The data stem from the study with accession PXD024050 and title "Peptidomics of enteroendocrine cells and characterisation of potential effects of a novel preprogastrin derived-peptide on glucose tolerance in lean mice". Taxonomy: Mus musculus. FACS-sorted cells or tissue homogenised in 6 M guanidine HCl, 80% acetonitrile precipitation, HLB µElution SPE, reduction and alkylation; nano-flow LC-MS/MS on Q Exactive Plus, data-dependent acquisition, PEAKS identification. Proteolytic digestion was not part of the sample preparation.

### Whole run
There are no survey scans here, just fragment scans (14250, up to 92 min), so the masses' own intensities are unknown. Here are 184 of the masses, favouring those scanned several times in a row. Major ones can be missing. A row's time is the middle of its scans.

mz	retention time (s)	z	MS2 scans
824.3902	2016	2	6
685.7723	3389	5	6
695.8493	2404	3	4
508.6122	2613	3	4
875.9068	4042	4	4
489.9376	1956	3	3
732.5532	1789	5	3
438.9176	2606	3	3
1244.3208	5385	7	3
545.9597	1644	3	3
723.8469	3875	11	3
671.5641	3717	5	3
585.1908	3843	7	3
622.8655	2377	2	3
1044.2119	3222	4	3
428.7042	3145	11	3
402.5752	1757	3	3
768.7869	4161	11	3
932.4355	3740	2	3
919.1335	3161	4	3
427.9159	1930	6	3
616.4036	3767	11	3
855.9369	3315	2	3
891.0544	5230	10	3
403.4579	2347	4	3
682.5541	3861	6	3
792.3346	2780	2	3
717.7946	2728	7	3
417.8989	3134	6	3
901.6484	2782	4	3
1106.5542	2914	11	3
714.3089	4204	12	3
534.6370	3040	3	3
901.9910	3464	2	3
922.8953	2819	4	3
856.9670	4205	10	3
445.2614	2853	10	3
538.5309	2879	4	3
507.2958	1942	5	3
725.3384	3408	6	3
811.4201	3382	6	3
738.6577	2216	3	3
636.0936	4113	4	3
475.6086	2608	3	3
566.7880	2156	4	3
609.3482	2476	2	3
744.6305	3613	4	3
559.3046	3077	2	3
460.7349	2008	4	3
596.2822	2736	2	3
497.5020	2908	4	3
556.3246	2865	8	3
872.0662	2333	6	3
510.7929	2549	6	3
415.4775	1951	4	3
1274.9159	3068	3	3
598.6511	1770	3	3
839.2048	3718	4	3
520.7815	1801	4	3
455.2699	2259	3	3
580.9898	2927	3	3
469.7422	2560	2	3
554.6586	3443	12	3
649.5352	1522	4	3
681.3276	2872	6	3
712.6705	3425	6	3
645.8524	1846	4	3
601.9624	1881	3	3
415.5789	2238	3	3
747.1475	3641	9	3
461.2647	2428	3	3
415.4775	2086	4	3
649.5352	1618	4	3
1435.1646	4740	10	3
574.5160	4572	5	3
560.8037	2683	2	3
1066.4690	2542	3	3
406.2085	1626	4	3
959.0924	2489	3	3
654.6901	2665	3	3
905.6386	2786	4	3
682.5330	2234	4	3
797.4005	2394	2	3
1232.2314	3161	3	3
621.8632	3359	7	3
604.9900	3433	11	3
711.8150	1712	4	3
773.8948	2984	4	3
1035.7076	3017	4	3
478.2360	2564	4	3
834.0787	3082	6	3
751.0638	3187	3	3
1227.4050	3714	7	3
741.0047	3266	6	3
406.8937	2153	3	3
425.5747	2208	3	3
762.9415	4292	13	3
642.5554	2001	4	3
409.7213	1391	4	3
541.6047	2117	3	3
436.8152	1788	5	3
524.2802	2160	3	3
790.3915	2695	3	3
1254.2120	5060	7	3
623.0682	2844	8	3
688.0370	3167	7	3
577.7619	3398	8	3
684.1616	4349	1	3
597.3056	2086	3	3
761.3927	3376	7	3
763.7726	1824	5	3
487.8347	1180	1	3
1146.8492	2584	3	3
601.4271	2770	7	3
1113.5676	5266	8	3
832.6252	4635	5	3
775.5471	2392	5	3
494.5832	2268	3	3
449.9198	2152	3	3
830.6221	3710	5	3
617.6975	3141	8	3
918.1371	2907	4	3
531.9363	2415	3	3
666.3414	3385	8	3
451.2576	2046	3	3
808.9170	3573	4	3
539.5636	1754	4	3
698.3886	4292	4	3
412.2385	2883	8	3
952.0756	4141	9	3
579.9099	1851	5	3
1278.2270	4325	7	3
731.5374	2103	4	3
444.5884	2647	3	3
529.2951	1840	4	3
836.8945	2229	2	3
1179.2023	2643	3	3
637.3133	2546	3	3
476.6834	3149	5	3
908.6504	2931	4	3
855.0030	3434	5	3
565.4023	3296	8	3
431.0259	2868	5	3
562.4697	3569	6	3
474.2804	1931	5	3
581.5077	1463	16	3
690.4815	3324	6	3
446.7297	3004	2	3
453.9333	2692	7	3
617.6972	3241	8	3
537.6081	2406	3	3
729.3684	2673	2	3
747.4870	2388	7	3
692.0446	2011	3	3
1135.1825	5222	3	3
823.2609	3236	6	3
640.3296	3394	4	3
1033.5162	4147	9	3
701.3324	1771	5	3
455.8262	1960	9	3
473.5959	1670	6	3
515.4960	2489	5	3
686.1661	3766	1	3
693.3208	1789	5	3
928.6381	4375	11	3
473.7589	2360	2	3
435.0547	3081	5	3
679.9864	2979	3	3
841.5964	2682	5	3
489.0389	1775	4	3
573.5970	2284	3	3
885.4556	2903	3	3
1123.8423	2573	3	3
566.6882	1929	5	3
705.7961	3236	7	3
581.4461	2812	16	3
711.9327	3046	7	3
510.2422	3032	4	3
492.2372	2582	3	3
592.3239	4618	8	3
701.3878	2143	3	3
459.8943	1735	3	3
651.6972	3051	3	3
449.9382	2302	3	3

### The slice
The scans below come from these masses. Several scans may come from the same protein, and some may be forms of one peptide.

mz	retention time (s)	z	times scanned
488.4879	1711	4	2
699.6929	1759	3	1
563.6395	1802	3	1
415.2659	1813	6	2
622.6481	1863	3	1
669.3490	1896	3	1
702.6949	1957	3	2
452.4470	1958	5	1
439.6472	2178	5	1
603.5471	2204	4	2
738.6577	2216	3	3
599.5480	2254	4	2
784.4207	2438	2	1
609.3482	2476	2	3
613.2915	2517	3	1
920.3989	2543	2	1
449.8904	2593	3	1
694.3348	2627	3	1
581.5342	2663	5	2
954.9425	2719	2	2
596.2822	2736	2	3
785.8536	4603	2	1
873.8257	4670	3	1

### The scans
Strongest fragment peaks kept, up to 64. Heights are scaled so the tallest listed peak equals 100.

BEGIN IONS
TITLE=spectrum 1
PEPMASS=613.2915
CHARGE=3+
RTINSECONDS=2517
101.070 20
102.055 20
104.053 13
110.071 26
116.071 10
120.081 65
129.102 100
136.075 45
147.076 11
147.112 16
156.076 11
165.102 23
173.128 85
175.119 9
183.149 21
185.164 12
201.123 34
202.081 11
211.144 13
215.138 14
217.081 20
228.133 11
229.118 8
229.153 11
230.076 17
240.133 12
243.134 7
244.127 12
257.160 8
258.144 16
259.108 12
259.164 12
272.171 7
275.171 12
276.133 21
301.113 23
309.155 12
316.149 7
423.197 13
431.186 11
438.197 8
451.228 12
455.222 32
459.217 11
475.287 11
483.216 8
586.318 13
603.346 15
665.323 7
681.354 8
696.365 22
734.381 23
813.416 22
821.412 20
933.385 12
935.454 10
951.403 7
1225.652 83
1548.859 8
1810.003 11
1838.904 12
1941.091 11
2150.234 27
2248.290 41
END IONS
First choice: SLNDALDSSNSMQTVQK, 0.99
Source protein: Keratin, type I cytoskeletal 18 (Krt18, P05784) (or a close relative)
Fragment ions: 101.070 = imm Q, 104.053 = imm M, 129.102 = y1-H2O, 147.112 = y1, 173.128 = a2, 201.123 = b2, 257.160 = y2-H2O, 258.144 = y2-NH3, 275.171 = y2, 301.113 = internal-NDA, 316.149 = internal-LDS, 475.287 = y4, 483.216 = b5-H2O, 586.318 = y5-NH3, 603.346 = y5, 734.381 = y6, 821.412 = y7, 935.454 = y8

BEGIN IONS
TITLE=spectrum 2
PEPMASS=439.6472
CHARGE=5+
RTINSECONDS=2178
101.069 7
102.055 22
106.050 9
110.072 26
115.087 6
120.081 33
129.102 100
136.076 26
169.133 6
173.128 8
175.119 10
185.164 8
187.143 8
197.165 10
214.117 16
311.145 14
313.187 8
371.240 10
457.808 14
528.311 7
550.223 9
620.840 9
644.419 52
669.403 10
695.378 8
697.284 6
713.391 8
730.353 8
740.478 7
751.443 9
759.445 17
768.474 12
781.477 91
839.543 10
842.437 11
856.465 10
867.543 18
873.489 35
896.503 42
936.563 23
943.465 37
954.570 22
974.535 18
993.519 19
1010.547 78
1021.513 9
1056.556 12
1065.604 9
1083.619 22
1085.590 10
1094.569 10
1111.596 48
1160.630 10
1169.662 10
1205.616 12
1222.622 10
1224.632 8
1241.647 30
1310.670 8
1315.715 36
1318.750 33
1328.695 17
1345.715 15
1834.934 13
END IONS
First choice: KIVDGRVVSETNDTRVLRH, 0.90
Source protein: Keratin, type I cytoskeletal 18 (Krt18, P05784) (or a close relative)
Fragment ions: 102.055 = imm E, 110.072 = imm H, 669.403 = b6, 740.478 = a7, 751.443 = b7-NH3, 768.474 = b7, 781.477 = y6, 839.543 = a8, 867.543 = b8, 896.503 = y7, 936.563 = b9-H2O, 954.570 = b9, 993.519 = y8-NH3, 1010.547 = y8, 1065.604 = b10-H2O, 1083.619 = b10, 1094.569 = y9-NH3, 1111.596 = y9, 1222.622 = y10-H2O

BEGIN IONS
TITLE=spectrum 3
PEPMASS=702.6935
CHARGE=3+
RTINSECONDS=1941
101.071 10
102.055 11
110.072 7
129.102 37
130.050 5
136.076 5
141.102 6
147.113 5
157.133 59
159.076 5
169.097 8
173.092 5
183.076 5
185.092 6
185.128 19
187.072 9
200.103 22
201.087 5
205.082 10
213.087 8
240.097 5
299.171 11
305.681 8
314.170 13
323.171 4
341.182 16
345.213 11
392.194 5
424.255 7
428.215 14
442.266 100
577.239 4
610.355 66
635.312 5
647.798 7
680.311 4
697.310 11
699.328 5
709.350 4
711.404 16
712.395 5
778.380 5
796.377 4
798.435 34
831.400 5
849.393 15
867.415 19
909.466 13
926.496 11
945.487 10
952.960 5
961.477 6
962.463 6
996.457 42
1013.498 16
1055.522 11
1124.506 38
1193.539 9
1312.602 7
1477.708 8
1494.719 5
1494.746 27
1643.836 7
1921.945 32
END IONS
First choice: ALPDKSPPSSAEQSTPAPPTK, 0.99
Source protein: Ladinin-1 (Lad1, P57016)
Fragment ions: 101.071 = imm Q, 102.055 = imm E, 129.102 = y1-H2O, 141.102 = internal-PA-CO, 147.113 = y1, 157.133 = a2, 159.076 = internal-SA, 169.097 = internal-PA, 173.092 = internal-AE-CO, 183.076 = internal-AE-H2O, 185.092 = internal-SP, 185.128 = b2, 201.087 = internal-AE, 213.087 = internal-PD, 305.681 = y6^2+, 341.182 = internal-PDK, 345.213 = y3, 424.255 = y4-H2O, 428.215 = internal-PDKS, 442.266 = y4, 610.355 = y6, 711.404 = y7, 798.435 = y8, 909.466 = y9-NH3, 926.496 = y9, 952.960 = y19-NH3^2+, 961.477 = y19^2+, 1477.708 = y15-NH3, 1494.746 = y15, 1921.945 = y19

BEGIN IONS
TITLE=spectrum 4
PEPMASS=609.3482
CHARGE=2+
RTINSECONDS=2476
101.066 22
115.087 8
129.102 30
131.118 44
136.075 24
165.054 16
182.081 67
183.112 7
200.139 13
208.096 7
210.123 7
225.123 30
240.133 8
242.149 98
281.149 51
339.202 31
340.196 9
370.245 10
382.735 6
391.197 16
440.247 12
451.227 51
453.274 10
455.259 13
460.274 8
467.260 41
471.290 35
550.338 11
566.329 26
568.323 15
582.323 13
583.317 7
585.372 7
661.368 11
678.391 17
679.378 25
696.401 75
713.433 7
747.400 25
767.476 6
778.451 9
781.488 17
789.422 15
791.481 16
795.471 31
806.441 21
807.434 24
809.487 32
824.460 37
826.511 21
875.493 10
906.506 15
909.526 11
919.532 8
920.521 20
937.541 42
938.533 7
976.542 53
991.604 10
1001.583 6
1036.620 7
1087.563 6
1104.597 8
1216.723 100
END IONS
First choice: IQKTPQIQVY, 0.99
Source protein: Beta-2-microglobulin (B2m, P01887)
Fragment ions: 136.075 = imm Y, 182.081 = y1, 225.123 = b2-NH3, 242.149 = b2, 281.149 = y2, 339.202 = internal-PQI, 340.196 = b6-NH3^2+, 370.245 = b3, 391.197 = y3-H2O, 440.247 = internal-TPQI, 453.274 = b4-H2O, 455.259 = internal-QKTP, 460.274 = b8-H2O^2+, 467.260 = internal-PQIQ, 471.290 = b4, 550.338 = b5-H2O, 566.329 = internal-PQIQV, 678.391 = b6-H2O, 679.378 = b6-NH3, 696.401 = b6, 747.400 = y6, 781.488 = a7, 791.481 = b7-H2O, 809.487 = b7, 919.532 = b8-H2O, 920.521 = b8-NH3, 937.541 = b8, 976.542 = y8, 1036.620 = b9, 1087.563 = y9-NH3, 1104.597 = y9

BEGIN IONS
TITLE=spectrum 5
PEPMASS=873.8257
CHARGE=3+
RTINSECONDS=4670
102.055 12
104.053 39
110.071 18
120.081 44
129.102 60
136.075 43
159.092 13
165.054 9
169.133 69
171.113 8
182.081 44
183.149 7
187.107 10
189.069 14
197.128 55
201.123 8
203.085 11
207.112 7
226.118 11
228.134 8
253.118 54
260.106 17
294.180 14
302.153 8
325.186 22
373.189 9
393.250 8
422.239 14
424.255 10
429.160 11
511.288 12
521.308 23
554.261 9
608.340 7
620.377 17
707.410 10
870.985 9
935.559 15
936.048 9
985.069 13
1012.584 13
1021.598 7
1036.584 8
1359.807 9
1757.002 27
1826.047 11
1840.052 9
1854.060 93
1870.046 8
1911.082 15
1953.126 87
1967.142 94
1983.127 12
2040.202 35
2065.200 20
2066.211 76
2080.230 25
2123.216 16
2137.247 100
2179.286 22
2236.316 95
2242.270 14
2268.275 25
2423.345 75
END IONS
First choice: VPPVQVSPLIKFGRYSALIIGMAY, 0.99
Source protein: ATP synthase F(0) complex subunit e, mitochondrial (Atp5me, Q06185)
Fragment ions: 104.053 = imm M, 120.081 = imm F, 136.075 = imm Y, 169.133 = a2, 171.113 = internal-IG, 182.081 = y1, 187.107 = internal-VS, 189.069 = internal-GM, 197.128 = b2, 203.085 = internal-MA, 228.134 = internal-VQ, 253.118 = y2, 260.106 = internal-GMA, 294.180 = b3, 302.153 = internal-IGM, 325.186 = internal-PVQ, 373.189 = internal-IGMA, 393.250 = b4, 422.239 = internal-PPVQ, 424.255 = internal-PVQV, 511.288 = internal-PVQVS, 521.308 = b5, 554.261 = y5, 608.340 = internal-PPVQVS, 620.377 = b6, 707.410 = b7, 1840.052 = b17, 1953.126 = b18, 2066.211 = b19, 2179.286 = b20, 2236.316 = b21, 2423.345 = y22

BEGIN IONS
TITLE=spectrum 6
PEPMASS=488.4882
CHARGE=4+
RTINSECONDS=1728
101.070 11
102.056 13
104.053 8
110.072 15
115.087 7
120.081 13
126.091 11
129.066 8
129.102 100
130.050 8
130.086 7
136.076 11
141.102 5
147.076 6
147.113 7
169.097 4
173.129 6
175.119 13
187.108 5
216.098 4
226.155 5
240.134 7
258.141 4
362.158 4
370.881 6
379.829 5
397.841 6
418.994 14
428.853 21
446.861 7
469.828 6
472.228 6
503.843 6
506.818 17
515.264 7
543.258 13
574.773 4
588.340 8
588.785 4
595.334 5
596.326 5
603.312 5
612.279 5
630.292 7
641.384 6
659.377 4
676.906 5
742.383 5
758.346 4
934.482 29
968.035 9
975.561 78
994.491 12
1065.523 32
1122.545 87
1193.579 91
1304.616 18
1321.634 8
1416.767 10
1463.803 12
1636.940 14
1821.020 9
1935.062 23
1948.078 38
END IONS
First choice: GSNRGASQAGMTGYGRPRQ, 0.90
Source protein: Transgelin (Tagln, P37804)
Fragment ions: 101.070 = imm Q, 104.053 = imm M, 129.066 = y1-H2O, 130.050 = y1-NH3, 136.076 = imm Y, 147.076 = y1, 216.098 = internal-GAS, 472.228 = b5, 515.264 = a6, 543.258 = b6, 588.785 = y11-NH3^2+, 596.326 = y5-NH3, 612.279 = b7-H2O, 630.292 = b7, 758.346 = b8, 934.482 = y8, 1065.523 = y9, 1122.545 = y10, 1193.579 = y11, 1304.616 = y12-NH3, 1321.634 = y12

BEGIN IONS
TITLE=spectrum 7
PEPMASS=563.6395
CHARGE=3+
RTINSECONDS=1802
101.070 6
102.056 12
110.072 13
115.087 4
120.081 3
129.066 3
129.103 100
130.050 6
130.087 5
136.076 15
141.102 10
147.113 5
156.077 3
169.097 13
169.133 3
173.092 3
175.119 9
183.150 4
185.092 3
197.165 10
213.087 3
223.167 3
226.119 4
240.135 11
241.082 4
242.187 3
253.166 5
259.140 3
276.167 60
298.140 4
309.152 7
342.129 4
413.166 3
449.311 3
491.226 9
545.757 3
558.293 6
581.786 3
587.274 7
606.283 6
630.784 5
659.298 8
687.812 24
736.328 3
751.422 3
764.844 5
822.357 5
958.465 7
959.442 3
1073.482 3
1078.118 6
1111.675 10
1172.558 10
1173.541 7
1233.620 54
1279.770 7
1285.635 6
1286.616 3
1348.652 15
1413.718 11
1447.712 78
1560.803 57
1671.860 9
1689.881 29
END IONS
First choice: KIVDGRVVSETNDTR, 0.90
Source protein: Keratin, type I cytoskeletal 18 (Krt18, P05784) (or a close relative)
Fragment ions: 102.056 = imm E, 175.119 = y1, 242.187 = b2, 259.140 = y2-NH3, 276.167 = y2, 606.283 = y5, 822.357 = y7, 1233.620 = y11, 1348.652 = y12, 1413.718 = b13, 1447.712 = y13, 1560.803 = y14

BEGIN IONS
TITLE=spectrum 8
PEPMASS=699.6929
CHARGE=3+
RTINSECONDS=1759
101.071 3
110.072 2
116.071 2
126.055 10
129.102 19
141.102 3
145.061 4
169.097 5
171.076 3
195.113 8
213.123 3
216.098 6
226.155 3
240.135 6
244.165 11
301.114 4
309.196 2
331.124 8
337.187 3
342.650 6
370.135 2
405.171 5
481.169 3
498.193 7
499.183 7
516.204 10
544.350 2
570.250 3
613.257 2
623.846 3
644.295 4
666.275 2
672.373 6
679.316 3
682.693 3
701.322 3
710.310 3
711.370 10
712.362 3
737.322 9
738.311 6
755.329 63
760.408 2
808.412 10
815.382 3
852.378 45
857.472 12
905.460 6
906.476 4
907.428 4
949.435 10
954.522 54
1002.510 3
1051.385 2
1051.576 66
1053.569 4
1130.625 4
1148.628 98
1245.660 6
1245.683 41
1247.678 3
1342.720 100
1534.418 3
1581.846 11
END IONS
First choice: SGADGQPAAPPPPPPSEATKPK, 0.99
Source protein: Actin-binding protein WASF2 (Wasf2, Q8BH43)
Fragment ions: 101.071 = imm Q, 129.102 = y1-H2O, 141.102 = internal-PA-CO, 145.061 = b2, 169.097 = internal-PA, 195.113 = internal-PP, 216.098 = b3, 226.155 = y2-H2O, 240.135 = internal-PAA, 244.165 = y2, 301.114 = internal-DGQ, 331.124 = b4, 337.187 = internal-PAAP, 370.135 = b5-H2O, 498.193 = b6-H2O, 499.183 = b6-NH3, 516.204 = b6, 544.350 = y5, 613.257 = b7, 666.275 = b8-H2O, 737.322 = b9-H2O, 738.311 = b9-NH3, 755.329 = b9, 852.378 = b10, 857.472 = y8, 949.435 = b11, 954.522 = y9, 1051.576 = y10, 1130.625 = y11-H2O, 1148.628 = y11, 1245.683 = y12, 1342.720 = y13, 1581.846 = y16

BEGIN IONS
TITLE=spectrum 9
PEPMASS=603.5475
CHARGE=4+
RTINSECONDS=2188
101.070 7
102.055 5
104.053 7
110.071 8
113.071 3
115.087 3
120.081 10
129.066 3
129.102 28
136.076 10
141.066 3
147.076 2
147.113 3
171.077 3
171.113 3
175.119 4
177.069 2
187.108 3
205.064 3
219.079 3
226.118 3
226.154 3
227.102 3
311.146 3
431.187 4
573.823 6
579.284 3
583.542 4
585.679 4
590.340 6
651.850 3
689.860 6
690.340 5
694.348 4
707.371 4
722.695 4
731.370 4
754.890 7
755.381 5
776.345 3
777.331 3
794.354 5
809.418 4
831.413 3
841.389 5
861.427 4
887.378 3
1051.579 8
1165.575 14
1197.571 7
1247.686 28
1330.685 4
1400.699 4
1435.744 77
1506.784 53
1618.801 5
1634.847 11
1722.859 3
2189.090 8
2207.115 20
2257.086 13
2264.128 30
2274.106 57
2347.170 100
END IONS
First choice: M(ox)GSNRGASQAGMTGYGRPRQIIS, 0.90
Source protein: Transgelin (Tagln, P37804)
Fragment ions: 101.070 = imm Q, 104.053 = imm M, 129.066 = internal-GA, 136.076 = imm Y, 141.066 = b2-CH4SO, 177.069 = a2, 205.064 = b2, 573.823 = y10^2+, 689.860 = y12^2+, 707.371 = y20^3+, 755.381 = y22^3+, 777.331 = b8, 809.418 = y15-NH3^2+, 841.389 = b9-CH4SO, 887.378 = b9-H2O, 1247.686 = y11, 1435.744 = y13, 1506.784 = y14, 1634.847 = y15, 2189.090 = y21-H2O, 2207.115 = y21, 2264.128 = y22

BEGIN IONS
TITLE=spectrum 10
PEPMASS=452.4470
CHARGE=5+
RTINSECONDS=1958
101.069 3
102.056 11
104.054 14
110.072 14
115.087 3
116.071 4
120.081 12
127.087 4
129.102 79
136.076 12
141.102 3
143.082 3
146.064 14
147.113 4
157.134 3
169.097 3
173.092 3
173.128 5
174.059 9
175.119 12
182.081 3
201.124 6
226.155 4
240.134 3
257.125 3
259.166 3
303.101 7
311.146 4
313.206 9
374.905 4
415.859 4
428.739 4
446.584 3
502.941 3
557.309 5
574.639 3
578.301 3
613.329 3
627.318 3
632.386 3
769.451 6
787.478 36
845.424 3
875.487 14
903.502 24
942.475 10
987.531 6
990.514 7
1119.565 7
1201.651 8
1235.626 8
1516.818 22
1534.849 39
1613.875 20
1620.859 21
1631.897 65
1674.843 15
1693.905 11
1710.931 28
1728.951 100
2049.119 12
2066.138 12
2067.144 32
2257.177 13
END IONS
First choice: (ac)-MEVKPPPGRPQPDSGRRRR, 0.90
Source protein: Heterogeneous nuclear ribonucleoprotein A3 (Hnrnpa3, Q8BG05)
Fragment ions: 102.056 = imm E, 104.054 = imm M, 146.064 = a1, 174.059 = b1, 175.119 = y1, 226.155 = internal-KP, 257.125 = b4-NH3^2+, 303.101 = b2, 627.318 = b5, 787.478 = y6, 1534.849 = y13, 1613.875 = y14-H2O, 1631.897 = y14, 1710.931 = y15-H2O, 1728.951 = y15, 2067.144 = y18-H2O

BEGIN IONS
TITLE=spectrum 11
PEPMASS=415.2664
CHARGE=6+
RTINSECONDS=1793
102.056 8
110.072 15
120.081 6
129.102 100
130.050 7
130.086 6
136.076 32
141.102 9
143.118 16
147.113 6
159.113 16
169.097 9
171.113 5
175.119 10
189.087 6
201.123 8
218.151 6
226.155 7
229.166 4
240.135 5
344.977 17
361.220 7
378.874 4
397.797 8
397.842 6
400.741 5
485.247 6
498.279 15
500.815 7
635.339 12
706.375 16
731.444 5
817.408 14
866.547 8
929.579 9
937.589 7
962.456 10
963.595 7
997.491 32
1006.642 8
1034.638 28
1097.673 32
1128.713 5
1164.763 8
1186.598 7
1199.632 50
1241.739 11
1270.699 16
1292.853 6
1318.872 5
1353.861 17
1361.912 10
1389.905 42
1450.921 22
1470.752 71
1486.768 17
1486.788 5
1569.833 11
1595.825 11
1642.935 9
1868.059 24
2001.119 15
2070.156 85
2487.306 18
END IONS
First choice: PKGKKAKGKKVAPAPAVVKKQEAK, 0.90
Source protein: Large ribosomal subunit protein eL8 (Rpl7a, P12970)
Fragment ions: 102.056 = imm E, 129.102 = y1-H2O, 130.086 = y1-NH3, 147.113 = y1, 201.123 = y2-NH3, 218.151 = y2, 226.155 = b2, 500.815 = y9^2+, 731.444 = y6, 929.579 = y8, 1097.673 = y10, 1318.872 = b13, 1361.912 = a14, 1389.905 = b14

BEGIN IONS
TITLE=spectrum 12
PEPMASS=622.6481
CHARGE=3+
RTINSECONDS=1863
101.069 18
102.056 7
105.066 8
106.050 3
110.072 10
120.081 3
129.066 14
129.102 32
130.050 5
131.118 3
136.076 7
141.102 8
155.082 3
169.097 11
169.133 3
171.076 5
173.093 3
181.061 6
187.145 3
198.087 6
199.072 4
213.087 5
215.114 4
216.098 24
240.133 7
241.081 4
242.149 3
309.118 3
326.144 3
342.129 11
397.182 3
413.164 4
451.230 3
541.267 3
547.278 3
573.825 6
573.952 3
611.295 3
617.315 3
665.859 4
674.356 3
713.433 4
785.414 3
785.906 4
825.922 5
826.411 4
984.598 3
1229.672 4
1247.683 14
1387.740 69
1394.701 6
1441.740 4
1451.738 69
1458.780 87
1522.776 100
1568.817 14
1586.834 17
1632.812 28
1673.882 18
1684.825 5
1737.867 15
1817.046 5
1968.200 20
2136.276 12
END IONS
First choice: GASQAGM(ox)TGYGRPRQIIS, 0.99
Source protein: Transgelin (Tagln, P37804)
Fragment ions: 101.069 = a2, 106.050 = y1, 129.066 = b2, 136.076 = imm Y, 198.087 = b3-H2O, 216.098 = b3, 242.149 = internal-QI, 326.144 = b4-H2O, 397.182 = b5-H2O, 573.825 = y10^2+, 713.433 = y6, 825.922 = y15^2+, 1229.672 = y11-H2O, 1247.683 = y11, 1387.740 = y13-CH4SO, 1451.738 = y13, 1458.780 = y14-CH4SO, 1522.776 = y14, 1586.834 = y15-CH4SO, 1632.812 = y15-H2O, 1673.882 = y16-CH4SO, 1737.867 = y16

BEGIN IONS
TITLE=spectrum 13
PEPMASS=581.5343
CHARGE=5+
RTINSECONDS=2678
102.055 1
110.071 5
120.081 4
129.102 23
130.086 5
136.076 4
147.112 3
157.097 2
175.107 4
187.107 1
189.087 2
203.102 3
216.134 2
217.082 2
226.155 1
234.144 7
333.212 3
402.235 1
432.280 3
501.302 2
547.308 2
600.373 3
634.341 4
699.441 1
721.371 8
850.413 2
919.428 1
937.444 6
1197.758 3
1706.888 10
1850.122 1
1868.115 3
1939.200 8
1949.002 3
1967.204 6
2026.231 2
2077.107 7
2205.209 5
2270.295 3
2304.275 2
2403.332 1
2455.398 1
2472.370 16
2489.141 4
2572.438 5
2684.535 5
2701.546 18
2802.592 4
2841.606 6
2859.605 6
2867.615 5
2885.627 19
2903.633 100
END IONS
First choice: unknown

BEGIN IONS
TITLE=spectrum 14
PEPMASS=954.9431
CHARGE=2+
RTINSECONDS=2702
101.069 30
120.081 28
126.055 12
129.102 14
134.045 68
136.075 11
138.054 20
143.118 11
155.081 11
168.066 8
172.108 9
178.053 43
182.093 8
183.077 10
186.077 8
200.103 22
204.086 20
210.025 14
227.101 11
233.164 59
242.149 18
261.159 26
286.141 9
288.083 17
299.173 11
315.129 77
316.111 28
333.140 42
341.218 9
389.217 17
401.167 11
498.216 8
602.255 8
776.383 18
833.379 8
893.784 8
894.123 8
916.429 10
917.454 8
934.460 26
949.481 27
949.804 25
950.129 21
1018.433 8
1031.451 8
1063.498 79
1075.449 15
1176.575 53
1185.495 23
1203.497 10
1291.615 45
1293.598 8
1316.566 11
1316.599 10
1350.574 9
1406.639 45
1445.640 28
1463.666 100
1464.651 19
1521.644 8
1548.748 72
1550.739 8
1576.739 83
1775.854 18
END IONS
First choice: FIQAC(cam)RGTELDDGIQAD, 0.99
Source protein: Caspase-7 (Casp7, P97864)
Fragment ions: 120.081 = imm F, 134.045 = y1, 172.108 = internal-QA-CO, 200.103 = internal-QA, 233.164 = a2, 242.149 = internal-IQ, 261.159 = b2, 286.141 = internal-DGI, 288.083 = internal-DDG, 299.173 = internal-GIQ, 315.129 = y3-H2O, 316.111 = y3-NH3, 333.140 = y3, 389.217 = b3, 401.167 = internal-LDDG, 776.383 = b6, 916.429 = b8-H2O, 934.460 = b8, 1063.498 = b9, 1176.575 = b10, 1291.615 = b11, 1406.639 = b12, 1445.640 = b13-H2O, 1463.666 = b13, 1548.748 = a14, 1576.739 = b14, 1775.854 = b16

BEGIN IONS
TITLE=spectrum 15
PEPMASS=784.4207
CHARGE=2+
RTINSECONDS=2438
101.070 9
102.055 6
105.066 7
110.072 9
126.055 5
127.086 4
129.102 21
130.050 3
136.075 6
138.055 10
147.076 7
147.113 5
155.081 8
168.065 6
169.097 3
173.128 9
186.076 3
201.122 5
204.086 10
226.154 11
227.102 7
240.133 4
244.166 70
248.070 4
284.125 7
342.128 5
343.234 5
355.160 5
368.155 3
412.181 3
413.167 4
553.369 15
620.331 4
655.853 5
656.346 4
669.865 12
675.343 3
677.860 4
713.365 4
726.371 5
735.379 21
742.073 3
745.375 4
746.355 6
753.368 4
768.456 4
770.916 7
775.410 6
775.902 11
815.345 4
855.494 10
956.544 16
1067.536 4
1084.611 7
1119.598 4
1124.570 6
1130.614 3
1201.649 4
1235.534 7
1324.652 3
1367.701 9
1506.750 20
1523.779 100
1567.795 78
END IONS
First choice: SLGPEQTSSQPLVPK, 0.99
Source protein: Ladinin-1 (Lad1, P57016)
Fragment ions: 101.070 = imm Q, 102.055 = imm E, 129.102 = y1-H2O, 147.113 = y1, 173.128 = a2, 201.122 = b2, 226.154 = y2-H2O, 240.133 = b3-H2O, 244.166 = y2, 284.125 = internal-GPE, 343.234 = y3, 355.160 = internal-PEQ, 412.181 = internal-GPEQ, 553.369 = y5, 655.853 = y12^2+, 768.456 = y7, 775.410 = parent-H2O^2+, 775.902 = parent-NH3^2+, 855.494 = y8, 956.544 = y9, 1084.611 = y10, 1324.652 = b13, 1367.701 = y13

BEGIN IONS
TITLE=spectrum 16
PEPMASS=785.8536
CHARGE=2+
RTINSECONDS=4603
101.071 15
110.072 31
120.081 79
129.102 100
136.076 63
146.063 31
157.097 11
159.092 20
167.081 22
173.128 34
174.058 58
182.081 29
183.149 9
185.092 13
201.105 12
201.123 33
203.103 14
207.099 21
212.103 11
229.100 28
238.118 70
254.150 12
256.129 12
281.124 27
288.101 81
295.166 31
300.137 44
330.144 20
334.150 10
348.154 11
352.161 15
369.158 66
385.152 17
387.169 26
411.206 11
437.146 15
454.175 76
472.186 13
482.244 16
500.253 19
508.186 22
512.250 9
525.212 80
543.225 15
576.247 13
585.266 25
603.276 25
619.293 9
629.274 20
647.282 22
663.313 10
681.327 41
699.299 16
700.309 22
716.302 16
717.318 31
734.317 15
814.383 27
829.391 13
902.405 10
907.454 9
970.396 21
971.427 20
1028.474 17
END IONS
First choice: (ac)-MNPSAPSYPMASLY, 0.90
Source protein: Polyadenylate-binding protein 1 (Pabpc1, P29341)
Fragment ions: 136.076 = imm Y, 146.063 = a1, 174.058 = b1, 182.081 = y1, 238.118 = internal-PSA-H2O, 256.129 = internal-PSA, 288.101 = b2, 295.166 = y2, 300.137 = internal-PMA, 330.144 = internal-PSY-H2O, 348.154 = internal-PSY, 385.152 = b3, 387.169 = internal-PMAS, 454.175 = b4-H2O, 472.186 = b4, 500.253 = internal-PMASL, 525.212 = b5-H2O, 543.225 = b5, 576.247 = internal-PSYPM, 603.276 = internal-PSAPSY, 647.282 = internal-PSYPMA, 663.313 = y6-H2O, 681.327 = y6, 970.396 = b9-NH3, 1028.474 = y9

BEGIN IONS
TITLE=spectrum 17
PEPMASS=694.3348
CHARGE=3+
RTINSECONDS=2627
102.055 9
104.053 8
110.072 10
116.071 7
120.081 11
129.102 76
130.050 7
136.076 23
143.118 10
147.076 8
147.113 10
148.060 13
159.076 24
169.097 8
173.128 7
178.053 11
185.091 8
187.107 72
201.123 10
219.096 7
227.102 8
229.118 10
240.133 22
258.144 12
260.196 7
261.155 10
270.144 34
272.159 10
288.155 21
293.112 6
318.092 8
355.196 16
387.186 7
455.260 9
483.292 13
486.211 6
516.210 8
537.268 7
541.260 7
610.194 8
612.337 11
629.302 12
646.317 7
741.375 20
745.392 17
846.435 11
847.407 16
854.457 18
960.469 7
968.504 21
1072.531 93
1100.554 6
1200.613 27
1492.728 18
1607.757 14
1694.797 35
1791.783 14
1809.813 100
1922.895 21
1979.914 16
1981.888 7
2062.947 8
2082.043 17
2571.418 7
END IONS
First choice: TGIDSDYEKPETPEC(cam)VLK, 0.90
Source protein: Bifunctional 3'-phosphoadenosine 5'-phosphosulfate synthase 2 (Papss2, O88428)
Fragment ions: 102.055 = imm E, 129.102 = y1-H2O, 136.076 = imm Y, 147.113 = y1, 159.076 = b2, 201.123 = internal-ID-CO, 227.102 = internal-PE, 229.118 = internal-ID, 240.133 = internal-EK-H2O, 258.144 = internal-EK, 260.196 = y2, 272.159 = b3, 293.112 = internal-YE, 318.092 = internal-DSD, 355.196 = internal-EKP, 387.186 = b4, 745.392 = y6, 846.435 = y7, 1072.531 = y9, 1200.613 = y10, 1492.728 = y12, 1607.757 = y13, 1694.797 = y14, 1791.783 = y15-H2O, 1809.813 = y15, 1922.895 = y16, 1979.914 = y17

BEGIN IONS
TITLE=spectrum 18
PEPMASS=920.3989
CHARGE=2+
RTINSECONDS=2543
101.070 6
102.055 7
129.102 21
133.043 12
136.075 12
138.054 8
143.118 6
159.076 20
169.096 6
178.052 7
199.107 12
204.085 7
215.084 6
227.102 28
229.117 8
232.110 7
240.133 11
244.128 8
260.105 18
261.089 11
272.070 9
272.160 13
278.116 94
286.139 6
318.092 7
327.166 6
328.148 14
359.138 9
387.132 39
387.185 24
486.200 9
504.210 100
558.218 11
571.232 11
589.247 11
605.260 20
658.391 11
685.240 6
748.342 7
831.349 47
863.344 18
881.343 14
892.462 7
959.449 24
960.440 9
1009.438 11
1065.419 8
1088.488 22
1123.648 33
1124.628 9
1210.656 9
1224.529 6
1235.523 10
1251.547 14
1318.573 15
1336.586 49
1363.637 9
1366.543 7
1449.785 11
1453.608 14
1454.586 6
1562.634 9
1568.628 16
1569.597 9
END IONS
Compared with scan 17, the neutral mass is about 241.20 Da lighter. The peaks in common include scan 17's b2, b3 and b4. Moved by the same mass: scan 17's y9 to 831.349 (y7 here), y12 to 1251.547 (y10 here), y14 to 1453.608 (y12 here), y15 to 1568.628 (y13 here).
First choice: TGIDSDYEKPETPEC(cam)V, 0.99
Source protein: Bifunctional 3'-phosphoadenosine 5'-phosphosulfate synthase 2 (Papss2, O88428)
Fragment ions: 102.055 = imm E, 133.043 = imm C(cam), 136.075 = imm Y, 159.076 = b2, 199.107 = internal-TP, 227.102 = internal-PE, 229.117 = internal-ID, 260.105 = y2-H2O, 272.160 = b3, 278.116 = y2, 286.139 = internal-GID, 318.092 = internal-DSD, 328.148 = internal-PET, 387.132 = internal-PEC(cam), 387.185 = b4, 486.200 = y4-H2O, 504.210 = y4, 571.232 = b6-H2O, 589.247 = b6, 605.260 = y5, 831.349 = y7, 863.344 = b8-H2O, 881.343 = b8, 959.449 = y8, 1009.438 = b9, 1088.488 = y9, 1235.523 = b11, 1251.547 = y10, 1318.573 = b12-H2O, 1336.586 = b12, 1453.608 = y12, 1568.628 = y13

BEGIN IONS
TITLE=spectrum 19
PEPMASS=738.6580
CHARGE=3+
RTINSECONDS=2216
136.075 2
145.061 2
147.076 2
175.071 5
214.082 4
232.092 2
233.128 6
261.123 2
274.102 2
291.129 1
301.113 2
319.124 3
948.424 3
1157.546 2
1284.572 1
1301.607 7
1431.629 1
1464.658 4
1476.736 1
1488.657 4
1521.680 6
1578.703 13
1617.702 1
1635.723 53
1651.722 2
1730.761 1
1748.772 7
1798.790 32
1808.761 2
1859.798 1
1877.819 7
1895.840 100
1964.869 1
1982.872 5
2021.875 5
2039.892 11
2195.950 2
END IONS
First choice: SSGSPYGGGYGSGGGSGGYGSRRF, 0.90
Source protein: Heterogeneous nuclear ribonucleoprotein A3 (Hnrnpa3, Q8BG05)
Fragment ions: 136.075 = imm Y, 145.061 = internal-SG, 147.076 = a2, 175.071 = b2, 214.082 = b3-H2O, 232.092 = b3, 233.128 = internal-PY-CO, 261.123 = internal-PY, 291.129 = a4, 301.113 = b4-H2O, 319.124 = b4, 948.424 = y20^2+, 1157.546 = y12, 1284.572 = y14-NH3, 1301.607 = y14, 1464.658 = y15, 1521.680 = y16, 1578.703 = y17, 1617.702 = y18-H2O, 1635.723 = y18, 1798.790 = y19, 1877.819 = y20-H2O, 1895.840 = y20, 1964.869 = y21-H2O, 1982.872 = y21, 2021.875 = y22-H2O, 2039.892 = y22

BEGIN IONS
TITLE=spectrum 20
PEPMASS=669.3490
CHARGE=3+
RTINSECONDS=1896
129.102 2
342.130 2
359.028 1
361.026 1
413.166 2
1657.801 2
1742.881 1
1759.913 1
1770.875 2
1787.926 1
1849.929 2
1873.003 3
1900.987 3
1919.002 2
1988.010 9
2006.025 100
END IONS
First choice: RGASQAGMTGYGRPRQIIS, 0.60
Source protein: Transgelin (Tagln, P37804), if the peptide is right
Fragment ions: 1657.801 = b16-NH3, 1759.913 = a17, 1770.875 = b17-NH3, 1787.926 = b17, 1849.929 = y18, 1873.003 = a18, 1900.987 = b18, 2006.025 = parent

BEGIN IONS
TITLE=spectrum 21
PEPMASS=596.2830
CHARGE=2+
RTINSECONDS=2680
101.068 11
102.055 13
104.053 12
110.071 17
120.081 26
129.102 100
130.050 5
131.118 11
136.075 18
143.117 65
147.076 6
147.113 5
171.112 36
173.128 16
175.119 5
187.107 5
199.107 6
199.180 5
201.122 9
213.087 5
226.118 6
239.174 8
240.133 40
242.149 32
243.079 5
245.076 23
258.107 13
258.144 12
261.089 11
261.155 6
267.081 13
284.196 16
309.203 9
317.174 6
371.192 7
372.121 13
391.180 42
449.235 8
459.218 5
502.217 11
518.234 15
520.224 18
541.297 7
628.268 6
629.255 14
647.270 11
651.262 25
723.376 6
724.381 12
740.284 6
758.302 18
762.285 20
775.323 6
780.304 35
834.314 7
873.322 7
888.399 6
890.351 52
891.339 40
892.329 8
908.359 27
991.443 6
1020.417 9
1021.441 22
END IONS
First choice: GLIQEMEKED, 0.98
Source protein: C-C motif chemokine 6 (Ccl6, P27784)
Fragment ions: 102.055 = imm E, 104.053 = imm M, 143.117 = a2, 171.112 = b2, 240.133 = internal-EK-H2O, 242.149 = internal-IQ, 243.079 = internal-EM-H2O, 245.076 = y2-H2O, 258.107 = internal-QE, 258.144 = internal-EK, 261.089 = internal-EM, 284.196 = b3, 371.192 = internal-IQE, 391.180 = y3, 502.217 = y4-H2O, 520.224 = y4, 541.297 = b5, 651.262 = y5, 762.285 = y6-H2O, 780.304 = y6, 890.351 = y7-H2O, 891.339 = y7-NH3, 908.359 = y7, 1021.441 = y8

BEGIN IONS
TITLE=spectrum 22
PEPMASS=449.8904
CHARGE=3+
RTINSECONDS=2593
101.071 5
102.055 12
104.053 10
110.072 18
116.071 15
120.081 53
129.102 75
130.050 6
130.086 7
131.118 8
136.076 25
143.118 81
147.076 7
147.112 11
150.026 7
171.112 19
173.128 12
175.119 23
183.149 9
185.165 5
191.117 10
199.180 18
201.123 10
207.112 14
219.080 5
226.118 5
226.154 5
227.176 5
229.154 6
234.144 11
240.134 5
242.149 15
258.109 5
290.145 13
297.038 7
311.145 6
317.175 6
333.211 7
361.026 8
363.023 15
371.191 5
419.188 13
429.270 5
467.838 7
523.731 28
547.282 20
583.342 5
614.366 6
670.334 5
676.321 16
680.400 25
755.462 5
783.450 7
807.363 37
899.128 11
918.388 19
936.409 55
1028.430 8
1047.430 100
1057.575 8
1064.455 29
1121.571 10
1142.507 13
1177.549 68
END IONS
Compared with scan 21, this peptide measures about 156.10 Da heavier. Recurring here: scan 21's b2. Shifted by that mass: that scan's y3 to 547.282 (y4 here), y4 to 676.321 (y5 here), y5 to 807.363 (y6 here), y6 to 936.409 (y7 here), y8 to 1177.549 (y9 here).
First choice: GLIQEMEKEDR, 0.99
Source protein: C-C motif chemokine 6 (Ccl6, P27784)
Fragment ions: 101.071 = imm Q, 102.055 = imm E, 104.053 = imm M, 143.118 = a2, 171.112 = b2, 175.119 = y1, 199.180 = internal-LI-CO, 227.176 = internal-LI, 242.149 = internal-IQ, 258.109 = internal-QE, 290.145 = y2, 371.191 = internal-IQE, 419.188 = y3, 523.731 = y8-H2O^2+, 547.282 = y4, 676.321 = y5, 807.363 = y6, 918.388 = y7-H2O, 936.409 = y7, 1047.430 = y8-NH3, 1177.549 = y9

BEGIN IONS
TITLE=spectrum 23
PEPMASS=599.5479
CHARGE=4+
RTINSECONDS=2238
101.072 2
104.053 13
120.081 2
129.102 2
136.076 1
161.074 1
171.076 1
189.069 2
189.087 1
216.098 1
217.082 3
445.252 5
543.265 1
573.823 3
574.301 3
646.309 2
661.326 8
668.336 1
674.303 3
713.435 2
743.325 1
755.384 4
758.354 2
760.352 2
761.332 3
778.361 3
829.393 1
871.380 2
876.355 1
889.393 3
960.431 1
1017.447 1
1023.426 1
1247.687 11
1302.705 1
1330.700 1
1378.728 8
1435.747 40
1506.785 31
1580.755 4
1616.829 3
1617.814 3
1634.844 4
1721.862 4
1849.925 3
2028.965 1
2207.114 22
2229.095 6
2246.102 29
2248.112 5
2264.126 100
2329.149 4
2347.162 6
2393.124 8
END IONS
Relative to scan 9, this peptide measures about 16.00 Da lighter. Recurring here: that scan's y10^2+, y11, y13, y14, y15, y21, y22 and y22^3+. Shifted by that mass: scan 9's b2 to 189.069, b8 to 761.332.
First choice: MGSNRGASQAGMTGYGRPRQIIS, 0.99
Source protein: Transgelin (Tagln, P37804)
Fragment ions: 101.072 = imm Q, 104.053 = imm M, 136.076 = imm Y, 161.074 = a2, 189.069 = b2, 216.098 = internal-SQ, 573.823 = y10^2+, 646.309 = a7, 674.303 = b7, 713.435 = y6, 743.325 = b8-H2O, 755.384 = y22^3+, 761.332 = b8, 871.380 = b9-H2O, 889.393 = b9, 960.431 = b10, 1017.447 = b11, 1247.687 = y11, 1378.728 = y12, 1435.747 = y13, 1506.785 = y14, 1616.829 = y15-H2O, 1617.814 = y15-NH3, 1634.844 = y15, 1721.862 = y16, 1849.925 = y18, 2207.114 = y21, 2246.102 = y22-H2O, 2264.126 = y22

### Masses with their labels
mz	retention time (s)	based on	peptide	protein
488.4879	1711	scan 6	GSNRGASQAGMTGYGRPRQ	Tagln
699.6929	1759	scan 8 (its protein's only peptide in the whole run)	SGADGQPAAPPPPPPSEATKPK	Wasf2 (rests on one peptide)
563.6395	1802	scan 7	KIVDGRVVSETNDTR	Krt18 (or a close relative)
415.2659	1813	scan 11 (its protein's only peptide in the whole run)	PKGKKAKGKKVAPAPAVVKKQEAK	Rpl7a (rests on one peptide)
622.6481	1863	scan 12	GASQAGM(ox)TGYGRPRQIIS	Tagln
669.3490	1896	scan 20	RGASQAGMTGYGRPRQIIS (uncertain)	Tagln, if the peptide is right
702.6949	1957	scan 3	ALPDKSPPSSAEQSTPAPPTK	Lad1
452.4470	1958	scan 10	(ac)-MEVKPPPGRPQPDSGRRRR	Hnrnpa3
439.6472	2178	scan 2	KIVDGRVVSETNDTRVLRH	Krt18 (or a close relative)
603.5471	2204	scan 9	M(ox)GSNRGASQAGMTGYGRPRQIIS	Tagln
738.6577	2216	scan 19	SSGSPYGGGYGSGGGSGGYGSRRF	Hnrnpa3
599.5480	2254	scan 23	MGSNRGASQAGMTGYGRPRQIIS	Tagln
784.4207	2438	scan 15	SLGPEQTSSQPLVPK	Lad1
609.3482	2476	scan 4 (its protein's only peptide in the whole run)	IQKTPQIQVY	B2m (rests on one peptide)
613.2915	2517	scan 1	SLNDALDSSNSMQTVQK	Krt18 (or a close relative)
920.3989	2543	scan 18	TGIDSDYEKPETPEC(cam)V	Papss2
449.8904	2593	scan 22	GLIQEMEKEDR	Ccl6
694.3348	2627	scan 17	TGIDSDYEKPETPEC(cam)VLK	Papss2
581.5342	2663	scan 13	unlabelled	-
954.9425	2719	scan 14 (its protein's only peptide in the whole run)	FIQAC(cam)RGTELDDGIQAD	Casp7 (rests on one peptide)
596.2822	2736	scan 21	GLIQEMEKED	Ccl6
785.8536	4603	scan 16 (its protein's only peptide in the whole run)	(ac)-MNPSAPSYPMASLY	Pabpc1 (rests on one peptide)
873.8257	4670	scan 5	VPPVQVSPLIKFGRYSALIIGMAY	Atp5me

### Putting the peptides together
- Scans 1, 2 and 7: 3 peptides of Keratin, type I cytoskeletal 18 (Krt18, P05784). These scans cover residues 384-400 and 405-423 of its 423 residues.
- Scans 3 and 15: 2 peptides of Ladinin-1 (Lad1, P57016). These scans cover residues 119-133 and 323-343 of its 528 residues.
- Scans 6, 9, 12 and 23: 3 peptides of Transgelin (Tagln, P37804). These scans cover residues 179-201 of its 201 residues. Scan 20 may belong here too.
- Scans 10 and 19: 2 peptides of Heterogeneous nuclear ribonucleoprotein A3 (Hnrnpa3, Q8BG05). These scans cover residues 1-19 and 356-379 of its 379 residues.
- Scans 17 and 18: 2 peptides of Bifunctional 3'-phosphoadenosine 5'-phosphosulfate synthase 2 (Papss2, O88428). These scans cover residues 177-194 of its 621 residues.
- Scans 21 and 22: 2 peptides of C-C motif chemokine 6 (Ccl6, P27784). These scans cover residues 22-32 of its 116 residues.